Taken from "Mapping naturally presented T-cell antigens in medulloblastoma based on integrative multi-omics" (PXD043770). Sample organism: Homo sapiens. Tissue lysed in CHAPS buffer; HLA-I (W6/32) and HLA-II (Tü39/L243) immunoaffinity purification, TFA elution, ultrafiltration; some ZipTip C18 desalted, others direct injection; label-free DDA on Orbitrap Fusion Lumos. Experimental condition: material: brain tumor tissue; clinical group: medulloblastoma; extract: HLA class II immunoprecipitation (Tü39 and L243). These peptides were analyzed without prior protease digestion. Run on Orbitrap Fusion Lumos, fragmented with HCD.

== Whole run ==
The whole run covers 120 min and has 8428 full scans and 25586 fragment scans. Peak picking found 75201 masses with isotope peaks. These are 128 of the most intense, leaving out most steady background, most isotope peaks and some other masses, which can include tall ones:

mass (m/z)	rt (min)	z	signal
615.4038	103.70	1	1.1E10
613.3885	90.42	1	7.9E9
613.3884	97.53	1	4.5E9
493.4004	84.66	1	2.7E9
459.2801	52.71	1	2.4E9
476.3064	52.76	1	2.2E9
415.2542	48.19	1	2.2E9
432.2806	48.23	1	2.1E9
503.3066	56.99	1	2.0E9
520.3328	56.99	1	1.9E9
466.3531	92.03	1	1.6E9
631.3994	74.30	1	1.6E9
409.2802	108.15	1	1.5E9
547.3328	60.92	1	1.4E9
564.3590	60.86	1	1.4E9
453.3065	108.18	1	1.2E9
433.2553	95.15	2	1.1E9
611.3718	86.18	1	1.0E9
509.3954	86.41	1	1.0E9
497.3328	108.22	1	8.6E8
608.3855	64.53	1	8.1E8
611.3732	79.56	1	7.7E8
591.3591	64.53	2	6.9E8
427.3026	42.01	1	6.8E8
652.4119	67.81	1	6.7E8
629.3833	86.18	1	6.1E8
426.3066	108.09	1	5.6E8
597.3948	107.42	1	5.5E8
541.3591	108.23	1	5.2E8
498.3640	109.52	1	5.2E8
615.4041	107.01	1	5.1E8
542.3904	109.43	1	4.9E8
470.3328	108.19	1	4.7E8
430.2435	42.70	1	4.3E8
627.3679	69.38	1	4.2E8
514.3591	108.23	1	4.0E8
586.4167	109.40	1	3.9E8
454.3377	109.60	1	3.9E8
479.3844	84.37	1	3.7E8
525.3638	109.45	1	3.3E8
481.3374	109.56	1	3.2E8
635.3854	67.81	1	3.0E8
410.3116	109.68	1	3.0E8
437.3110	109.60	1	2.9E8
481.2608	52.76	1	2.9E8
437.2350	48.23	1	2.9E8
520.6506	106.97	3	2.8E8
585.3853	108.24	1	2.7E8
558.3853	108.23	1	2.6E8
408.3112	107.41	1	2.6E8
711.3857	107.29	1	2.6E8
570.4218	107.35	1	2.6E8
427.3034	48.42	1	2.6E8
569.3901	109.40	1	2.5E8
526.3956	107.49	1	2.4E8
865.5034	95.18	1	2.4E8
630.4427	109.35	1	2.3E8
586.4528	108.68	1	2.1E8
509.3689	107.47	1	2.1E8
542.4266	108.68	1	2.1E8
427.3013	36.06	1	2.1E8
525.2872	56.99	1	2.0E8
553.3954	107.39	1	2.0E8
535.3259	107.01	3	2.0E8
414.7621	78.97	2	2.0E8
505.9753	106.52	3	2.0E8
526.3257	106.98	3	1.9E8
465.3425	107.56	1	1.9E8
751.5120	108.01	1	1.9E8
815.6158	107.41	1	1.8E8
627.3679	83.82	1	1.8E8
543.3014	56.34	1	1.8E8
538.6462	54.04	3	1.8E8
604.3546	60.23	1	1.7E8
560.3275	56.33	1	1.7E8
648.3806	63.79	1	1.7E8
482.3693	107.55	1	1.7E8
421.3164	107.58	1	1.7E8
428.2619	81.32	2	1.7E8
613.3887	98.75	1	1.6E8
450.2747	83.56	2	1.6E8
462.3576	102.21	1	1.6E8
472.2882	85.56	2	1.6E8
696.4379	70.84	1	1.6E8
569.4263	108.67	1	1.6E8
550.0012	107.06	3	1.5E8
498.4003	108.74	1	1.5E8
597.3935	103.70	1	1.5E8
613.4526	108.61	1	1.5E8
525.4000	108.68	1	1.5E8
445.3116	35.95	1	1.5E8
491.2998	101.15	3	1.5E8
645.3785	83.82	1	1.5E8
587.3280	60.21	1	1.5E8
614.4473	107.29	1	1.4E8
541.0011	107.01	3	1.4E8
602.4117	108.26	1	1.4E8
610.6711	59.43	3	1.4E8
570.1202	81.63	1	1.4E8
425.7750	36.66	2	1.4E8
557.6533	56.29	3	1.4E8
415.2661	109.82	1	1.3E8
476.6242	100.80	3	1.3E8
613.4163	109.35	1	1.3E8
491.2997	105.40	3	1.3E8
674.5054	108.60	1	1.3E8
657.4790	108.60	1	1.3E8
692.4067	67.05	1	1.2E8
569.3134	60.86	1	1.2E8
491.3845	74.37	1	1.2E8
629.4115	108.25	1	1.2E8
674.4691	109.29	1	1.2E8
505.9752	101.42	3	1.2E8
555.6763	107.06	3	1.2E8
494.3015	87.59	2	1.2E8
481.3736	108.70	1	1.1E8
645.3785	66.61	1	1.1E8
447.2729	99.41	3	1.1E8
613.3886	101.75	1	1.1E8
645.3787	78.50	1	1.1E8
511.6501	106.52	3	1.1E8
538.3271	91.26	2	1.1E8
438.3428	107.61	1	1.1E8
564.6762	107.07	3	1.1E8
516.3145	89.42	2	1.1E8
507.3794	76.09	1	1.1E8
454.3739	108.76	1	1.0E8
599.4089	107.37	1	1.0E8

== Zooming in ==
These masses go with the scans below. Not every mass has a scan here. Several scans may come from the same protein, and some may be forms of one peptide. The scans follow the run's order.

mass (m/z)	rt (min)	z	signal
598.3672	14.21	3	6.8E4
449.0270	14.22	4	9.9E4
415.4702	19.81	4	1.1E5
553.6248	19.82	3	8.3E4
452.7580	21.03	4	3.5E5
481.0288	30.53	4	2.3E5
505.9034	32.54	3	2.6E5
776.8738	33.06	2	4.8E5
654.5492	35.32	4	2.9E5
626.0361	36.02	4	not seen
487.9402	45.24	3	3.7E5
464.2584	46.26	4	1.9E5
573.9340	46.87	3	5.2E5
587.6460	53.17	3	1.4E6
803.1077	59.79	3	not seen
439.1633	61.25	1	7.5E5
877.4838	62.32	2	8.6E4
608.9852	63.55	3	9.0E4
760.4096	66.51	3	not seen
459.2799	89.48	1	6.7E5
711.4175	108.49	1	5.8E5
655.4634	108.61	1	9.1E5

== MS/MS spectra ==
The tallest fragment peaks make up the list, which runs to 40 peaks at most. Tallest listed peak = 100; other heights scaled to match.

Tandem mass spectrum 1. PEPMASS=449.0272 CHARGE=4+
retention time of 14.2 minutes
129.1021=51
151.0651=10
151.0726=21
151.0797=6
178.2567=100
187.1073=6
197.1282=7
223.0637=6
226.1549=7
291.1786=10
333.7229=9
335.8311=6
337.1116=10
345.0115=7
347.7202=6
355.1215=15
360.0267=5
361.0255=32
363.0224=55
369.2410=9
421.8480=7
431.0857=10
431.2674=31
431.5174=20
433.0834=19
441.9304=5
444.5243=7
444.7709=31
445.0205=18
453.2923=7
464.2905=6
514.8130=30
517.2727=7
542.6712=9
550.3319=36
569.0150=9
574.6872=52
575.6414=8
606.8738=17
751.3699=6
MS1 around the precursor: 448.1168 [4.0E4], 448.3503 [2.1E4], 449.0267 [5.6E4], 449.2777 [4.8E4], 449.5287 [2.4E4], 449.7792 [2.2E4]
Leading candidate: APRKQLATKVARKSAPA (0.90)
From: Histone H3.1t (H3-4, Q16695)
Assigned peaks:
129.1021=51 <n/a>
151.0651=10 <n/a>
151.0726=21 <n/a>
151.0797=6 <n/a>
178.2567=100 <n/a>
187.1073=6 <y2>
197.1282=7 <n/a>
223.0637=6 <n/a>
226.1549=7 <n/a>
291.1786=10 <b5++>
333.7229=9 <n/a>
335.8311=6 <n/a>
337.1116=10 <n/a>
345.0115=7 <n/a>
347.7202=6 <b6++>
355.1215=15 <n/a>
360.0267=5 <n/a>
361.0255=32 <n/a>
363.0224=55 <n/a>
369.2410=9 <n/a>
421.8480=7 <n/a>
431.0857=10 <n/a>
431.2674=31 <y16++++>
431.5174=20 <y16++++ isotope>
433.0834=19 <n/a>
441.9304=5 <n/a>
444.5243=7 <prec-H2O++++>
444.7709=31 <prec-NH3++++>
445.0205=18 <prec-NH3++++ isotope>
453.2923=7 <b4>
464.2905=6 <y9++>
514.8130=30 <y10++>
517.2727=7 <n/a>
542.6712=9 <n/a>
550.3319=36 <y11++>
569.0150=9 <n/a>
574.6872=52 <y16+++>
575.6414=8 <n/a>
606.8738=17 <y12++>
751.3699=6 <n/a>

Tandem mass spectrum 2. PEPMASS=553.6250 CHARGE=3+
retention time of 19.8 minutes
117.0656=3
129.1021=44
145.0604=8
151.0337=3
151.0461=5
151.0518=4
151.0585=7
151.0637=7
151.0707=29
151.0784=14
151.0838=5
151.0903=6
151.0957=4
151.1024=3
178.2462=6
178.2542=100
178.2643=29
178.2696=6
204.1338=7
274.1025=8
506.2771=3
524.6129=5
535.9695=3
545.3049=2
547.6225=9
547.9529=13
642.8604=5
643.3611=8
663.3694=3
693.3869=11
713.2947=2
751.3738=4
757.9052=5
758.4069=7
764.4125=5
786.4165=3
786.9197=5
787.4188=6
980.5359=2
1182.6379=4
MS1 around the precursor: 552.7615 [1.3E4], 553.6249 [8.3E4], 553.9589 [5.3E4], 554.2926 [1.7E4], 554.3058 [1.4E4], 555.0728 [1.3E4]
Leading candidate: SGETTYKKTTSSALKG (0.90)
From: Phosphatidylinositol 4-phosphate 5-kinase type-1 alpha (PIP5K1A, Q99755)
Assigned peaks:
117.0656=3 <a2>
129.1021=44 <n/a>
145.0604=8 <b2>
151.0337=3 <n/a>
151.0461=5 <n/a>
151.0518=4 <n/a>
151.0585=7 <n/a>
151.0637=7 <n/a>
151.0707=29 <n/a>
151.0784=14 <n/a>
151.0838=5 <n/a>
151.0903=6 <n/a>
151.0957=4 <n/a>
151.1024=3 <n/a>
178.2462=6 <n/a>
178.2542=100 <n/a>
178.2643=29 <n/a>
178.2696=6 <n/a>
204.1338=7 <y2>
274.1025=8 <b3>
506.2771=3 <n/a>
524.6129=5 <y15+++>
535.9695=3 <n/a>
545.3049=2 <n/a>
547.6225=9 <prec-H2O+++>
547.9529=13 <prec-NH3+++>
642.8604=5 <y12++>
643.3611=8 <n/a>
663.3694=3 <y7>
693.3869=11 <y13++>
713.2947=2 <n/a>
751.3738=4 <n/a>
757.9052=5 <y14++>
758.4069=7 <y14++ isotope>
764.4125=5 <y8>
786.4165=3 <y15++>
786.9197=5 <y15++ isotope>
787.4188=6 <y15++ 2nd isotope>
980.5359=2 <n/a>
1182.6379=4 <n/a>

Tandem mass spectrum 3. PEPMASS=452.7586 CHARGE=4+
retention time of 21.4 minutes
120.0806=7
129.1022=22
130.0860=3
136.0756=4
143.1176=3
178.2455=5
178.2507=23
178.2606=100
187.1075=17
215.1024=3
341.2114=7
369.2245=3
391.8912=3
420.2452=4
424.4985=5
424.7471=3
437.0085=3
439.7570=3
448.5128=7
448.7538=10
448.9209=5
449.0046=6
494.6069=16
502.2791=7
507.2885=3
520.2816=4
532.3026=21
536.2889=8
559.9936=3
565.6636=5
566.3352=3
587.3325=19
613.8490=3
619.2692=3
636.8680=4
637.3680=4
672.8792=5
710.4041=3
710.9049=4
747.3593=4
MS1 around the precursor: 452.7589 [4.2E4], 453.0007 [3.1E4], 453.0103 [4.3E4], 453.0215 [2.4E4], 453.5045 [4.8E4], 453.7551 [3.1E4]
Leading candidate: KM[+15.9949]IFVGIKKKEERAD (0.90)
From: Cytochrome c (CYCS, P99999)
Assigned peaks:
120.0806=7 <F immonium>
129.1022=22 <n/a>
130.0860=3 <n/a>
136.0756=4 <n/a>
143.1176=3 <n/a>
178.2455=5 <n/a>
178.2507=23 <n/a>
178.2606=100 <n/a>
187.1075=17 <n/a>
215.1024=3 <n/a>
341.2114=7 <n/a>
369.2245=3 <n/a>
391.8912=3 <y10+++>
420.2452=4 <n/a>
424.4985=5 <n/a>
424.7471=3 <n/a>
437.0085=3 <n/a>
439.7570=3 <n/a>
448.5128=7 <n/a>
448.7538=10 <n/a>
448.9209=5 <n/a>
449.0046=6 <n/a>
494.6069=16 <n/a>
502.2791=7 <y8++>
507.2885=3 <n/a>
520.2816=4 <n/a>
532.3026=21 <n/a>
536.2889=8 <b4>
559.9936=3 <n/a>
565.6636=5 <n/a>
566.3352=3 <n/a>
587.3325=19 <y10++>
613.8490=3 <n/a>
619.2692=3 <y5>
636.8680=4 <y11++>
637.3680=4 <y11++ isotope>
672.8792=5 <n/a>
710.4041=3 <y12++>
710.9049=4 <y12++ isotope>
747.3593=4 <y6>

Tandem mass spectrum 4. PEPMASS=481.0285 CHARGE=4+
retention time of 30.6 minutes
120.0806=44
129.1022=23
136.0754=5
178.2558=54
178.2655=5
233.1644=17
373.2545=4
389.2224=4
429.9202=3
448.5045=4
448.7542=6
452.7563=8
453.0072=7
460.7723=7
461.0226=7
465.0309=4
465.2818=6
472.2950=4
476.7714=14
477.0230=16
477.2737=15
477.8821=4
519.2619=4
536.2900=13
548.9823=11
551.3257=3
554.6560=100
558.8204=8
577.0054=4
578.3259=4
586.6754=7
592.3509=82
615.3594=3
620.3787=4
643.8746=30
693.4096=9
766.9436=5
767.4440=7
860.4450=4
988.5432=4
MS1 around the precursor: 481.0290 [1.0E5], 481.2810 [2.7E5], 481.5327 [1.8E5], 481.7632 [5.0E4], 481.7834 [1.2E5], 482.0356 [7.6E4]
Against scan 3, this peptide measures about 113.08 Da heavier. The peaks in common include that scan's b4. Moved by the same mass, divided by the ion's charge: scan 3's y6 to 860.4450 (y7 here), y8++ to 558.8204 (y9++ here), y10++ to 643.8746 (y11++ here), y11++ to 693.4096 (y12++ here), y12++ to 766.9436 (y13++ here).
Leading candidate: KM[+15.9949]IFVGIKKKEERADL (0.90)
From: Cytochrome c (CYCS, P99999)
Assigned peaks:
120.0806=44 <F immonium>
129.1022=23 <n/a>
136.0754=5 <n/a>
178.2558=54 <n/a>
178.2655=5 <n/a>
233.1644=17 <n/a>
373.2545=4 <n/a>
389.2224=4 <b3>
429.9202=3 <n/a>
448.5045=4 <n/a>
448.7542=6 <n/a>
452.7563=8 <n/a>
453.0072=7 <n/a>
460.7723=7 <n/a>
461.0226=7 <n/a>
465.0309=4 <prec-CH4SO++++>
465.2818=6 <prec-CH4SO++++ isotope>
472.2950=4 <b4-CH4SO>
476.7714=14 <prec-NH3++++>
477.0230=16 <prec-NH3++++ isotope>
477.2737=15 <prec-NH3++++ 2nd isotope>
477.8821=4 <n/a>
519.2619=4 <b4-NH3>
536.2900=13 <b4>
548.9823=11 <n/a>
551.3257=3 <n/a>
554.6560=100 <n/a>
558.8204=8 <y9++>
577.0054=4 <n/a>
578.3259=4 <n/a>
586.6754=7 <n/a>
592.3509=82 <n/a>
615.3594=3 <y10++>
620.3787=4 <n/a>
643.8746=30 <y11++>
693.4096=9 <y12++>
766.9436=5 <y13++>
767.4440=7 <y13++ isotope>
860.4450=4 <y7>
988.5432=4 <y8>

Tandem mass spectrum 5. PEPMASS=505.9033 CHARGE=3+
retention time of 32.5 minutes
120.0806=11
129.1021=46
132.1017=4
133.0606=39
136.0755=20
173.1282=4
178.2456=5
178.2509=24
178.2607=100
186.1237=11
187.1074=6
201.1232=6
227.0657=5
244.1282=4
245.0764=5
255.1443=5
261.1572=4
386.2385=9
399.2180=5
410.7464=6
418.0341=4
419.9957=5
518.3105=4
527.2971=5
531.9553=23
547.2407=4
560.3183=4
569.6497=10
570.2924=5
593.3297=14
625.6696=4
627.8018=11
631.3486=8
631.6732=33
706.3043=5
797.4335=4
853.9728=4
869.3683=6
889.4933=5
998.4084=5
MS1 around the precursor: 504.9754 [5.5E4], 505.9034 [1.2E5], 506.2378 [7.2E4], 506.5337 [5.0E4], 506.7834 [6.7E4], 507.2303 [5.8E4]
Leading candidate: GKSIYGEKFEDEN (0.90)
From: Peptidyl-prolyl cis-trans isomerase A (PPIA, P62937)
Assigned peaks:
120.0806=11 <F immonium>
129.1021=46 <n/a>
132.1017=4 <n/a>
133.0606=39 <y1>
136.0755=20 <Y immonium>
173.1282=4 <n/a>
178.2456=5 <n/a>
178.2509=24 <n/a>
178.2607=100 <n/a>
186.1237=11 <b2>
187.1074=6 <n/a>
201.1232=6 <n/a>
227.0657=5 <n/a>
244.1282=4 <n/a>
245.0764=5 <y2-NH3>
255.1443=5 <b3-H2O>
261.1572=4 <n/a>
386.2385=9 <b4>
399.2180=5 <n/a>
410.7464=6 <n/a>
418.0341=4 <n/a>
419.9957=5 <n/a>
518.3105=4 <n/a>
527.2971=5 <n/a>
531.9553=23 <n/a>
547.2407=4 <n/a>
560.3183=4 <n/a>
569.6497=10 <n/a>
570.2924=5 <b10++>
593.3297=14 <n/a>
625.6696=4 <n/a>
627.8018=11 <b11++>
631.3486=8 <n/a>
631.6732=33 <n/a>
706.3043=5 <n/a>
797.4335=4 <n/a>
853.9728=4 <n/a>
869.3683=6 <n/a>
889.4933=5 <n/a>
998.4084=5 <n/a>

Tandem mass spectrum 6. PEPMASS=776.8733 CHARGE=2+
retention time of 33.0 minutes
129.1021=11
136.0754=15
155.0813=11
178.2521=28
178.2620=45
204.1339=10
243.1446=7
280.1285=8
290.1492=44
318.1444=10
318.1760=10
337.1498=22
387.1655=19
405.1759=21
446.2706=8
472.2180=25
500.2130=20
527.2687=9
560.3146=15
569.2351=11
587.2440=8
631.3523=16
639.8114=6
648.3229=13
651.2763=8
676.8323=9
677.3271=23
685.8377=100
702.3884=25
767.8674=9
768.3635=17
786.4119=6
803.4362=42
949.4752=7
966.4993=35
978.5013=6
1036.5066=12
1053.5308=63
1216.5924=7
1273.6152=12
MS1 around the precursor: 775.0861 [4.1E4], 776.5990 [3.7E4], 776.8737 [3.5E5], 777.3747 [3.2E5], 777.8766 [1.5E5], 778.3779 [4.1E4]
Leading candidate: [-17.0265]-QAPGYSYTAANKNKG (0.99)
From: Cytochrome c (CYCS, P99999)
Assigned peaks:
129.1021=11 <n/a>
136.0754=15 <Y immonium>
155.0813=11 <a2>
178.2521=28 <n/a>
178.2620=45 <n/a>
204.1339=10 <y2>
243.1446=7 <internal NK>
280.1285=8 <b3>
290.1492=44 <n/a>
318.1444=10 <internal PGY>
318.1760=10 <y3>
337.1498=22 <b4>
387.1655=19 <n/a>
405.1759=21 <internal PGYS>
446.2706=8 <y4>
472.2180=25 <a5>
500.2130=20 <b5>
527.2687=9 <y10++>
560.3146=15 <y5>
569.2351=11 <b6-H2O>
587.2440=8 <b6>
631.3523=16 <y6>
639.8114=6 <n/a>
648.3229=13 <n/a>
651.2763=8 <n/a>
676.8323=9 <y13-H2O++>
677.3271=23 <y13-NH3++>
685.8377=100 <y13++>
702.3884=25 <y7>
767.8674=9 <prec-H2O++>
768.3635=17 <prec-NH3++>
786.4119=6 <y8-NH3>
803.4362=42 <y8>
949.4752=7 <y9-NH3>
966.4993=35 <y9>
978.5013=6 <n/a>
1036.5066=12 <y10-NH3>
1053.5308=63 <y10>
1216.5924=7 <y11>
1273.6152=12 <y12>

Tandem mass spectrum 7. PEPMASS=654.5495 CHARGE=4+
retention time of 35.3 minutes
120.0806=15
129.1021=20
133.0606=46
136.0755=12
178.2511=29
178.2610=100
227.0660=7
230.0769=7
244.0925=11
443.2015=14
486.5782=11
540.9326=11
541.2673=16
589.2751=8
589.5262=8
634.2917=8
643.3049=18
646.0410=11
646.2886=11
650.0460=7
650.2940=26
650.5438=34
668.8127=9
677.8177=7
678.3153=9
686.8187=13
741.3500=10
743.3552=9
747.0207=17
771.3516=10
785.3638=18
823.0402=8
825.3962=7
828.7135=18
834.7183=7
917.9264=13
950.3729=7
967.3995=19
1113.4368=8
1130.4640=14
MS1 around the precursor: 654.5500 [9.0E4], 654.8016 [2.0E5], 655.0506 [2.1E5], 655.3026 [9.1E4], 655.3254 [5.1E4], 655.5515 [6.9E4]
Leading candidate: GGDFTRHNGTGGKSIYGEKFEDEN (0.99)
From: Peptidyl-prolyl cis-trans isomerase A (PPIA, P62937)
Assigned peaks:
120.0806=15 <F immonium>
129.1021=20 <n/a>
133.0606=46 <y1>
136.0755=12 <Y immonium>
178.2511=29 <n/a>
178.2610=100 <n/a>
227.0660=7 <n/a>
230.0769=7 <b3>
244.0925=11 <y2-H2O>
443.2015=14 <b8++>
486.5782=11 <n/a>
540.9326=11 <n/a>
541.2673=16 <n/a>
589.2751=8 <n/a>
589.5262=8 <n/a>
634.2917=8 <b6>
643.3049=18 <b13++>
646.0410=11 <n/a>
646.2886=11 <n/a>
650.0460=7 <prec-H2O++++>
650.2940=26 <prec-NH3++++>
650.5438=34 <prec-NH3++++ isotope>
668.8127=9 <n/a>
677.8177=7 <b14-H2O++>
678.3153=9 <b14-H2O++ isotope>
686.8187=13 <b14++>
741.3500=10 <n/a>
743.3552=9 <b15++>
747.0207=17 <b21+++>
771.3516=10 <b7>
785.3638=18 <b22+++>
823.0402=8 <n/a>
825.3962=7 <n/a>
828.7135=18 <n/a>
834.7183=7 <n/a>
917.9264=13 <b18++>
950.3729=7 <y8-NH3>
967.3995=19 <y8>
1113.4368=8 <y9-NH3>
1130.4640=14 <y9>

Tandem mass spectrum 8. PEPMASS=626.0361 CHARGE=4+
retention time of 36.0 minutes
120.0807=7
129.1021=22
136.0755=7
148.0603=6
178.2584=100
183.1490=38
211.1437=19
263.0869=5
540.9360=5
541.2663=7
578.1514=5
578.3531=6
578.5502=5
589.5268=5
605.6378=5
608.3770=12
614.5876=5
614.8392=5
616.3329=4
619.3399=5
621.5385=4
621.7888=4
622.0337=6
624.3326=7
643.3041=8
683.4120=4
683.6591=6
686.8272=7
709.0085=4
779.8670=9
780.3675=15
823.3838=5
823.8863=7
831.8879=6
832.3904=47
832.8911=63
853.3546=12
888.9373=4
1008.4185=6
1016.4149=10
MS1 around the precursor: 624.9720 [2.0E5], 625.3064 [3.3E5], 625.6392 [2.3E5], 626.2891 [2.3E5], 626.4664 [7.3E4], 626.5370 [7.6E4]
Relative to scan 7, this peptide measures about 114.05 Da lighter. Recurring here: scan 7's b13++ and b14++. Moved by the same mass: scan 7's y8 to 853.3546 (y7 here), y9 to 1016.4149 (y8 here).
Leading candidate: GGDFTRHNGTGGKSIYGEKFEDE (0.90)
From: Peptidyl-prolyl cis-trans isomerase A (PPIA, P62937)
Assigned peaks:
120.0807=7 <F immonium>
129.1021=22 <n/a>
136.0755=7 <Y immonium>
148.0603=6 <y1>
178.2584=100 <n/a>
183.1490=38 <n/a>
211.1437=19 <n/a>
263.0869=5 <y2>
540.9360=5 <n/a>
541.2663=7 <n/a>
578.1514=5 <n/a>
578.3531=6 <n/a>
578.5502=5 <n/a>
589.5268=5 <n/a>
605.6378=5 <n/a>
608.3770=12 <n/a>
614.5876=5 <n/a>
614.8392=5 <n/a>
616.3329=4 <n/a>
619.3399=5 <n/a>
621.5385=4 <prec-H2O++++>
621.7888=4 <prec-NH3++++>
622.0337=6 <prec-NH3++++ isotope>
624.3326=7 <n/a>
643.3041=8 <b13++>
683.4120=4 <n/a>
683.6591=6 <n/a>
686.8272=7 <b14++>
709.0085=4 <y19+++>
779.8670=9 <n/a>
780.3675=15 <y14++>
823.3838=5 <n/a>
823.8863=7 <n/a>
831.8879=6 <n/a>
832.3904=47 <n/a>
832.8911=63 <n/a>
853.3546=12 <y7>
888.9373=4 <n/a>
1008.4185=6 <n/a>
1016.4149=10 <y8>

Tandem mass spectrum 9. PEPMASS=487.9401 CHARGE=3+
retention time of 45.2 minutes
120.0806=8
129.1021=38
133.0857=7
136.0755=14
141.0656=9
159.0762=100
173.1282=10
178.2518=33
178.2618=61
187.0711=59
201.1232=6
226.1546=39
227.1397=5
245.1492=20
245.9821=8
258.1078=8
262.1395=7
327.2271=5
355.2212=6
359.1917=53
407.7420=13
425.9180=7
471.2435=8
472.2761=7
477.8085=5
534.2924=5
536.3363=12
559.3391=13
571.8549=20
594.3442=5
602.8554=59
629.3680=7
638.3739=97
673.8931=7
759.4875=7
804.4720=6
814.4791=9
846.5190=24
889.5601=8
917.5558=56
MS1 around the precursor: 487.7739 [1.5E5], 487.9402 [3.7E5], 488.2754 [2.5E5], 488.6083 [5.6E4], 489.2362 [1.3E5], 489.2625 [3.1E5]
Leading candidate: DAASYVRKVIPKD (0.99)
From: cAMP-dependent protein kinase type I-alpha regulatory subunit (PRKAR1A, P10644)
Assigned peaks:
120.0806=8 <n/a>
129.1021=38 <n/a>
133.0857=7 <n/a>
136.0755=14 <Y immonium>
141.0656=9 <n/a>
159.0762=100 <a2>
173.1282=10 <n/a>
178.2518=33 <n/a>
178.2618=61 <n/a>
187.0711=59 <b2>
201.1232=6 <n/a>
226.1546=39 <internal PK>
227.1397=5 <n/a>
245.1492=20 <n/a>
245.9821=8 <n/a>
258.1078=8 <b3>
262.1395=7 <y2>
327.2271=5 <n/a>
355.2212=6 <n/a>
359.1917=53 <y3>
407.7420=13 <n/a>
425.9180=7 <y11+++>
471.2435=8 <n/a>
472.2761=7 <y4>
477.8085=5 <y8++>
534.2924=5 <n/a>
536.3363=12 <n/a>
559.3391=13 <y9++>
571.8549=20 <n/a>
594.3442=5 <y10-NH3++>
602.8554=59 <y10++>
629.3680=7 <y11-H2O++>
638.3739=97 <y11++>
673.8931=7 <y12++>
759.4875=7 <n/a>
804.4720=6 <n/a>
814.4791=9 <n/a>
846.5190=24 <n/a>
889.5601=8 <n/a>
917.5558=56 <n/a>

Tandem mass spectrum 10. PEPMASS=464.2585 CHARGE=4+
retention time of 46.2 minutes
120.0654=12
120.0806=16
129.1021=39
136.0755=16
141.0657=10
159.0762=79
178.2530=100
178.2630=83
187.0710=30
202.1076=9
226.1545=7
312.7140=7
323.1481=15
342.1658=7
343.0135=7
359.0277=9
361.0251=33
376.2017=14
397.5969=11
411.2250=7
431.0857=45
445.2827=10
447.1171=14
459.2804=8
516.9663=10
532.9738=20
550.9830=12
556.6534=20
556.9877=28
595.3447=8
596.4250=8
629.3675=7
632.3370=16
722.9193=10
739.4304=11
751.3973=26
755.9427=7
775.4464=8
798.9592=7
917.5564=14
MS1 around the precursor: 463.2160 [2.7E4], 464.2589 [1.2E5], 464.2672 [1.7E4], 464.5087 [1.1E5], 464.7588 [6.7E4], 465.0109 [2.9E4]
Relative to scan 9, the neutral mass is about 392.21 Da heavier. Shared peaks include scan 9's b2. Shifted by that mass, divided by the ion's charge: scan 9's y3 to 751.3973 (y6 here), y10++ to 798.9592 (y13++ here), y11+++ to 556.6534 (y14+++ here).
Leading candidate: DAASYVRKVIPKDYKT (0.90)
From: cAMP-dependent protein kinase type I-alpha regulatory subunit (PRKAR1A, P10644)
Assigned peaks:
120.0654=12 <y1>
120.0806=16 <n/a>
129.1021=39 <n/a>
136.0755=16 <Y immonium>
141.0657=10 <n/a>
159.0762=79 <a2>
178.2530=100 <n/a>
178.2630=83 <n/a>
187.0710=30 <b2>
202.1076=9 <n/a>
226.1545=7 <n/a>
312.7140=7 <n/a>
323.1481=15 <n/a>
342.1658=7 <n/a>
343.0135=7 <n/a>
359.0277=9 <n/a>
361.0251=33 <n/a>
376.2017=14 <y6++>
397.5969=11 <n/a>
411.2250=7 <y3>
431.0857=45 <n/a>
445.2827=10 <n/a>
447.1171=14 <n/a>
459.2804=8 <n/a>
516.9663=10 <n/a>
532.9738=20 <y13+++>
550.9830=12 <n/a>
556.6534=20 <y14+++>
556.9877=28 <y14+++ isotope>
595.3447=8 <n/a>
596.4250=8 <n/a>
629.3675=7 <n/a>
632.3370=16 <internal PKDYK>
722.9193=10 <n/a>
739.4304=11 <n/a>
751.3973=26 <y6>
755.9427=7 <n/a>
775.4464=8 <n/a>
798.9592=7 <y13++>
917.5564=14 <n/a>

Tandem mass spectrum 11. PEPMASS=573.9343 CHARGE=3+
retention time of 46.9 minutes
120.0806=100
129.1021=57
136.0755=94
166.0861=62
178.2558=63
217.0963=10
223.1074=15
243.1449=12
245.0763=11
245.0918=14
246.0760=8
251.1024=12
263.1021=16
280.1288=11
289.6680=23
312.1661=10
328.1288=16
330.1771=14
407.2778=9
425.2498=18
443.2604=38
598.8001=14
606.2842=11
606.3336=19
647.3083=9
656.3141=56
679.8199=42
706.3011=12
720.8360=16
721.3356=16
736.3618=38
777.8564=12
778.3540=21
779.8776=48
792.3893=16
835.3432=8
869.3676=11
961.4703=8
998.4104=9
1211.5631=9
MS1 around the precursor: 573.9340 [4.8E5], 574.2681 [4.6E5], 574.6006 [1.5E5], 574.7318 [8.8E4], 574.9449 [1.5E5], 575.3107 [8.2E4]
Leading candidate: GGKSIYGEKFEDENF (0.99)
From: Peptidyl-prolyl cis-trans isomerase A (PPIA, P62937)
Assigned peaks:
120.0806=100 <F immonium>
129.1021=57 <n/a>
136.0755=94 <Y immonium>
166.0861=62 <y1>
178.2558=63 <n/a>
217.0963=10 <n/a>
223.1074=15 <n/a>
243.1449=12 <b3>
245.0763=11 <internal ED>
245.0918=14 <n/a>
246.0760=8 <n/a>
251.1024=12 <n/a>
263.1021=16 <y2-NH3>
280.1288=11 <y2>
289.6680=23 <n/a>
312.1661=10 <b4-H2O>
328.1288=16 <n/a>
330.1771=14 <b4>
407.2778=9 <n/a>
425.2498=18 <b5-H2O>
443.2604=38 <b5>
598.8001=14 <b11++>
606.2842=11 <n/a>
606.3336=19 <n/a>
647.3083=9 <b12-H2O++>
656.3141=56 <b12++>
679.8199=42 <n/a>
706.3011=12 <n/a>
720.8360=16 <b13++>
721.3356=16 <b13++ isotope>
736.3618=38 <n/a>
777.8564=12 <b14++>
778.3540=21 <b14++ isotope>
779.8776=48 <n/a>
792.3893=16 <b8>
835.3432=8 <n/a>
869.3676=11 <n/a>
961.4703=8 <n/a>
998.4104=9 <n/a>
1211.5631=9 <n/a>

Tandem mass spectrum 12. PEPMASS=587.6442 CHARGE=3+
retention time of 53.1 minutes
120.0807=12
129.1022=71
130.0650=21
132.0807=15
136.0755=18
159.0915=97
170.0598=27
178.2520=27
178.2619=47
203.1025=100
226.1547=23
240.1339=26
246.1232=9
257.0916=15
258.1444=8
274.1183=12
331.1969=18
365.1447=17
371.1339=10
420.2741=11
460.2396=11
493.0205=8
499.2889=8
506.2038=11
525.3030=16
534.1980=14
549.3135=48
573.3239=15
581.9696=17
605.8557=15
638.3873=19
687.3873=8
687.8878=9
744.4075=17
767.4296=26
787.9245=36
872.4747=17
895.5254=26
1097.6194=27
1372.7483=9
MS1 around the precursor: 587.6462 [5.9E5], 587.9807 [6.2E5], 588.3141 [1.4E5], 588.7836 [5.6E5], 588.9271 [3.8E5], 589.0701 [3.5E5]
Leading candidate: WSNYLPKGEIIEKPS (0.99)
From: Solute carrier family 12 member 6 (SLC12A6, Q9UHW9)
Assigned peaks:
120.0807=12 <n/a>
129.1022=71 <n/a>
130.0650=21 <n/a>
132.0807=15 <n/a>
136.0755=18 <Y immonium>
159.0915=97 <W immonium>
170.0598=27 <n/a>
178.2520=27 <n/a>
178.2619=47 <n/a>
203.1025=100 <y2>
226.1547=23 <internal PK>
240.1339=26 <internal EK-H2O>
246.1232=9 <a2>
257.0916=15 <n/a>
258.1444=8 <internal EK>
274.1183=12 <b2>
331.1969=18 <y3>
365.1447=17 <internal SNY>
371.1339=10 <b3-NH3>
420.2741=11 <n/a>
460.2396=11 <y4>
493.0205=8 <n/a>
499.2889=8 <n/a>
506.2038=11 <n/a>
525.3030=16 <internal PKGEI>
534.1980=14 <b4-NH3>
549.3135=48 <y10++>
573.3239=15 <y5>
581.9696=17 <prec-NH3+++>
605.8557=15 <y11++>
638.3873=19 <internal PKGEII>
687.3873=8 <y12++>
687.8878=9 <y12++ isotope>
744.4075=17 <y13++>
767.4296=26 <n/a>
787.9245=36 <y14++>
872.4747=17 <y8>
895.5254=26 <n/a>
1097.6194=27 <y10>
1372.7483=9 <n/a>

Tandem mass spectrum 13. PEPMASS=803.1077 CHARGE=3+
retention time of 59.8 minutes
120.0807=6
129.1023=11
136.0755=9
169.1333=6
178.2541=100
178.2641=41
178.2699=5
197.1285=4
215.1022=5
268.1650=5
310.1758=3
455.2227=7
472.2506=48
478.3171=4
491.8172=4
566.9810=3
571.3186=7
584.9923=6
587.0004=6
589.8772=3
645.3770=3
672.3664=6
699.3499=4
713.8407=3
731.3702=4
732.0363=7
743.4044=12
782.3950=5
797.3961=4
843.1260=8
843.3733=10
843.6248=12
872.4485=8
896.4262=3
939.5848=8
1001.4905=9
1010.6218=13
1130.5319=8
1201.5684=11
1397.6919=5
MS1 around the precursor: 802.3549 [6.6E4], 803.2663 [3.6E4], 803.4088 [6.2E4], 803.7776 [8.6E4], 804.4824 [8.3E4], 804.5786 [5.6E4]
Leading candidate: [+42.0106]-ATLKEKLIAPVAEEEATVPNNK (0.99)
From: L-lactate dehydrogenase B chain (LDHB, P07195)
Assigned peaks:
120.0807=6 <n/a>
129.1023=11 <y1-H2O>
136.0755=9 <n/a>
169.1333=6 <n/a>
178.2541=100 <n/a>
178.2641=41 <n/a>
178.2699=5 <n/a>
197.1285=4 <n/a>
215.1022=5 <b2>
268.1650=5 <internal APV>
310.1758=3 <b3-H2O>
455.2227=7 <y4-NH3>
472.2506=48 <y4>
478.3171=4 <n/a>
491.8172=4 <n/a>
566.9810=3 <n/a>
571.3186=7 <y5>
584.9923=6 <n/a>
587.0004=6 <n/a>
589.8772=3 <n/a>
645.3770=3 <n/a>
672.3664=6 <y6>
699.3499=4 <y13++>
713.8407=3 <n/a>
731.3702=4 <n/a>
732.0363=7 <n/a>
743.4044=12 <y7>
782.3950=5 <n/a>
797.3961=4 <n/a>
843.1260=8 <n/a>
843.3733=10 <n/a>
843.6248=12 <n/a>
872.4485=8 <y8>
896.4262=3 <n/a>
939.5848=8 <b8>
1001.4905=9 <y9>
1010.6218=13 <b9>
1130.5319=8 <y10>
1201.5684=11 <y11>
1397.6919=5 <y13>

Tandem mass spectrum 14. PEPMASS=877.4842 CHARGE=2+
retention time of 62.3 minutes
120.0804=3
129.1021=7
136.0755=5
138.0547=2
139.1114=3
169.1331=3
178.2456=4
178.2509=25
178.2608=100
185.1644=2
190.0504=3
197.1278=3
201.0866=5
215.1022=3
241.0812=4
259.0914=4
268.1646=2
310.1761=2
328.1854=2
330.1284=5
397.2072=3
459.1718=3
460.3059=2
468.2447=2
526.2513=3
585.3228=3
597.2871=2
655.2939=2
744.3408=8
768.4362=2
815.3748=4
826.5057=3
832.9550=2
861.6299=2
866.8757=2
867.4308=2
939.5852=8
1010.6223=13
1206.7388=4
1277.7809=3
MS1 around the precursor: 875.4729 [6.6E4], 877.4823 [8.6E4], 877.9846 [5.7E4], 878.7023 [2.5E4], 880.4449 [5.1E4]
Compared with scan 13, this peptide measures about 653.35 Da lighter. Recurring here: that scan's b2, b8 and b9. Shifted by that mass: scan 13's y13 to 744.3408 (y7 here).
Leading candidate: [+42.0106]-ATLKEKLIAPVAEEEA (0.99)
From: L-lactate dehydrogenase B chain (LDHB, P07195)
Assigned peaks:
120.0804=3 <n/a>
129.1021=7 <n/a>
136.0755=5 <n/a>
138.0547=2 <n/a>
139.1114=3 <n/a>
169.1331=3 <n/a>
178.2456=4 <n/a>
178.2509=25 <n/a>
178.2608=100 <n/a>
185.1644=2 <n/a>
190.0504=3 <n/a>
197.1278=3 <n/a>
201.0866=5 <y2-H2O>
215.1022=3 <b2>
241.0812=4 <n/a>
259.0914=4 <n/a>
268.1646=2 <internal APV>
310.1761=2 <b3-H2O>
328.1854=2 <b3>
330.1284=5 <y3-H2O>
397.2072=3 <internal PVAE>
459.1718=3 <y4-H2O>
460.3059=2 <n/a>
468.2447=2 <n/a>
526.2513=3 <internal PVAEE>
585.3228=3 <b5>
597.2871=2 <n/a>
655.2939=2 <internal PVAEEE>
744.3408=8 <y7>
768.4362=2 <b14++>
815.3748=4 <y8>
826.5057=3 <b7>
832.9550=2 <b15++>
861.6299=2 <n/a>
866.8757=2 <n/a>
867.4308=2 <n/a>
939.5852=8 <b8>
1010.6223=13 <b9>
1206.7388=4 <b11>
1277.7809=3 <b12>

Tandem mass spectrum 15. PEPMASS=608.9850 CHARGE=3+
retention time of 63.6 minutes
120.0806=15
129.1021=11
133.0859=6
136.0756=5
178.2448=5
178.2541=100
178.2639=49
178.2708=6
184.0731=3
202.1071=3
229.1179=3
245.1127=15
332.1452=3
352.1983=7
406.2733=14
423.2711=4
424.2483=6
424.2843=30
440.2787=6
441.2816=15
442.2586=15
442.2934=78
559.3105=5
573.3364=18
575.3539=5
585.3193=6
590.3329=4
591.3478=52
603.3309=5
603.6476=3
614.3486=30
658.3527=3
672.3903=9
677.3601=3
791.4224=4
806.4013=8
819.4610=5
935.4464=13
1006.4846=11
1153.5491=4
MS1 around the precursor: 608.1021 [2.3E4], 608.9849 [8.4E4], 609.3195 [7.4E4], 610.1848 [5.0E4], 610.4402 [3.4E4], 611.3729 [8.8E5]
Leading candidate: TIHPLDEEAFLKVSPE (0.99)
From: Interleukin-10 receptor subunit alpha (IL10RA, Q13651)
Assigned peaks:
120.0806=15 <F immonium>
129.1021=11 <n/a>
133.0859=6 <n/a>
136.0756=5 <n/a>
178.2448=5 <n/a>
178.2541=100 <n/a>
178.2639=49 <n/a>
178.2708=6 <n/a>
184.0731=3 <n/a>
202.1071=3 <n/a>
229.1179=3 <n/a>
245.1127=15 <y2>
332.1452=3 <y3>
352.1983=7 <b3>
406.2733=14 <n/a>
423.2711=4 <n/a>
424.2483=6 <n/a>
424.2843=30 <n/a>
440.2787=6 <n/a>
441.2816=15 <n/a>
442.2586=15 <n/a>
442.2934=78 <n/a>
559.3105=5 <y5>
573.3364=18 <n/a>
575.3539=5 <n/a>
585.3193=6 <n/a>
590.3329=4 <n/a>
591.3478=52 <n/a>
603.3309=5 <n/a>
603.6476=3 <n/a>
614.3486=30 <n/a>
658.3527=3 <n/a>
672.3903=9 <y6>
677.3601=3 <b6>
791.4224=4 <n/a>
806.4013=8 <b7>
819.4610=5 <y7>
935.4464=13 <b8>
1006.4846=11 <b9>
1153.5491=4 <b10>

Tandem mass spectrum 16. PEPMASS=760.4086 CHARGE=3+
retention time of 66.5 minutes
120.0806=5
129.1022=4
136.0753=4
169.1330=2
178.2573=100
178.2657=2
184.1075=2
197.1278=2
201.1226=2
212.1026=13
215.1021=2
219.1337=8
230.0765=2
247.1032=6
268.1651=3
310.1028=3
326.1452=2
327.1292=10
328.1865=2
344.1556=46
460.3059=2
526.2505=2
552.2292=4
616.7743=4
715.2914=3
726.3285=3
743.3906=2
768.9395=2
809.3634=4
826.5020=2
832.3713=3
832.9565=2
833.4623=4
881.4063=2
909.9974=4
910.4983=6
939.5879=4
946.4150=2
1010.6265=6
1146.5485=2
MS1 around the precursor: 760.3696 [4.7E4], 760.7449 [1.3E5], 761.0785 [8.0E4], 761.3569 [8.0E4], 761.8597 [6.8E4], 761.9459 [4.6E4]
Against scan 13, the neutral mass is about 128.10 Da lighter. Shared peaks include scan 13's b2, b8 and b9. Moved by the same mass: scan 13's y4 to 344.1556 (y3 here).
Leading candidate: [+42.0106]-ATLKEKLIAPVAEEEATVPNN (0.90)
From: L-lactate dehydrogenase B chain (LDHB, P07195)
Assigned peaks:
120.0806=5 <n/a>
129.1022=4 <n/a>
136.0753=4 <n/a>
169.1330=2 <n/a>
178.2573=100 <n/a>
178.2657=2 <n/a>
184.1075=2 <n/a>
197.1278=2 <n/a>
201.1226=2 <n/a>
212.1026=13 <n/a>
215.1021=2 <b2>
219.1337=8 <n/a>
230.0765=2 <y2-NH3>
247.1032=6 <y2>
268.1651=3 <internal APV>
310.1028=3 <n/a>
326.1452=2 <y3-H2O>
327.1292=10 <y3-NH3>
328.1865=2 <b3>
344.1556=46 <y3>
460.3059=2 <n/a>
526.2505=2 <internal PVAEE>
552.2292=4 <n/a>
616.7743=4 <n/a>
715.2914=3 <n/a>
726.3285=3 <n/a>
743.3906=2 <n/a>
768.9395=2 <n/a>
809.3634=4 <n/a>
826.5020=2 <b7>
832.3713=3 <n/a>
832.9565=2 <b15++>
833.4623=4 <b15++ isotope>
881.4063=2 <n/a>
909.9974=4 <b17-H2O++>
910.4983=6 <b17-H2O++ isotope>
939.5879=4 <b8>
946.4150=2 <n/a>
1010.6265=6 <b9>
1146.5485=2 <n/a>

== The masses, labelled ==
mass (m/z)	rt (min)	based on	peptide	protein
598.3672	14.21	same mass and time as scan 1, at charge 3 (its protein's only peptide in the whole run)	APRKQLATKVARKSAPA	H3-4 (rests on one peptide)
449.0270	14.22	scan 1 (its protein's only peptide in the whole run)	APRKQLATKVARKSAPA	H3-4 (rests on one peptide)
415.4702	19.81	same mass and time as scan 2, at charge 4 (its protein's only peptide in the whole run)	SGETTYKKTTSSALKG	PIP5K1A (rests on one peptide)
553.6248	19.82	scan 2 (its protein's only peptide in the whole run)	SGETTYKKTTSSALKG	PIP5K1A (rests on one peptide)
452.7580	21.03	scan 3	KM[+15.9949]IFVGIKKKEERAD	CYCS
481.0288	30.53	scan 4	KM[+15.9949]IFVGIKKKEERADL	CYCS
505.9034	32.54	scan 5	GKSIYGEKFEDEN	PPIA
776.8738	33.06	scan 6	[-17.0265]-QAPGYSYTAANKNKG	CYCS
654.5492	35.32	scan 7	GGDFTRHNGTGGKSIYGEKFEDEN	PPIA
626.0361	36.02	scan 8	GGDFTRHNGTGGKSIYGEKFEDE	PPIA
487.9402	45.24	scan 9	DAASYVRKVIPKD	PRKAR1A
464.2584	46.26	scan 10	DAASYVRKVIPKDYKT	PRKAR1A
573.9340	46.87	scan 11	GGKSIYGEKFEDENF	PPIA
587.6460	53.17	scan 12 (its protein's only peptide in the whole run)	WSNYLPKGEIIEKPS	SLC12A6 (rests on one peptide)
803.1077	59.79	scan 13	[+42.0106]-ATLKEKLIAPVAEEEATVPNNK	LDHB
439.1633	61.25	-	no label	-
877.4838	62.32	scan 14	[+42.0106]-ATLKEKLIAPVAEEEA	LDHB
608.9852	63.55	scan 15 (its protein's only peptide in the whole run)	TIHPLDEEAFLKVSPE	IL10RA (rests on one peptide)
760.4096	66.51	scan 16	[+42.0106]-ATLKEKLIAPVAEEEATVPNN	LDHB
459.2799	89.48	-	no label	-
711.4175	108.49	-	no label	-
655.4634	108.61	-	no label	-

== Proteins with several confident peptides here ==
- Scans 3, 4 and 6: 3 peptides of Cytochrome c (CYCS, P99999). These scans cover residues 43-57 and 80-95 of its 105 residues.
- Scans 5, 7, 8 and 11: 4 peptides of Peptidyl-prolyl cis-trans isomerase A (PPIA, P62937). These scans cover residues 64-88 of its 165 residues.
- Scans 9 and 10: 2 peptides of cAMP-dependent protein kinase type I-alpha regulatory subunit (PRKAR1A, P10644). These scans cover residues 109-124 of its 381 residues.
- Scans 13, 14 and 16: 3 peptides of L-lactate dehydrogenase B chain (LDHB, P07195). These scans cover residues 2-23 of its 334 residues.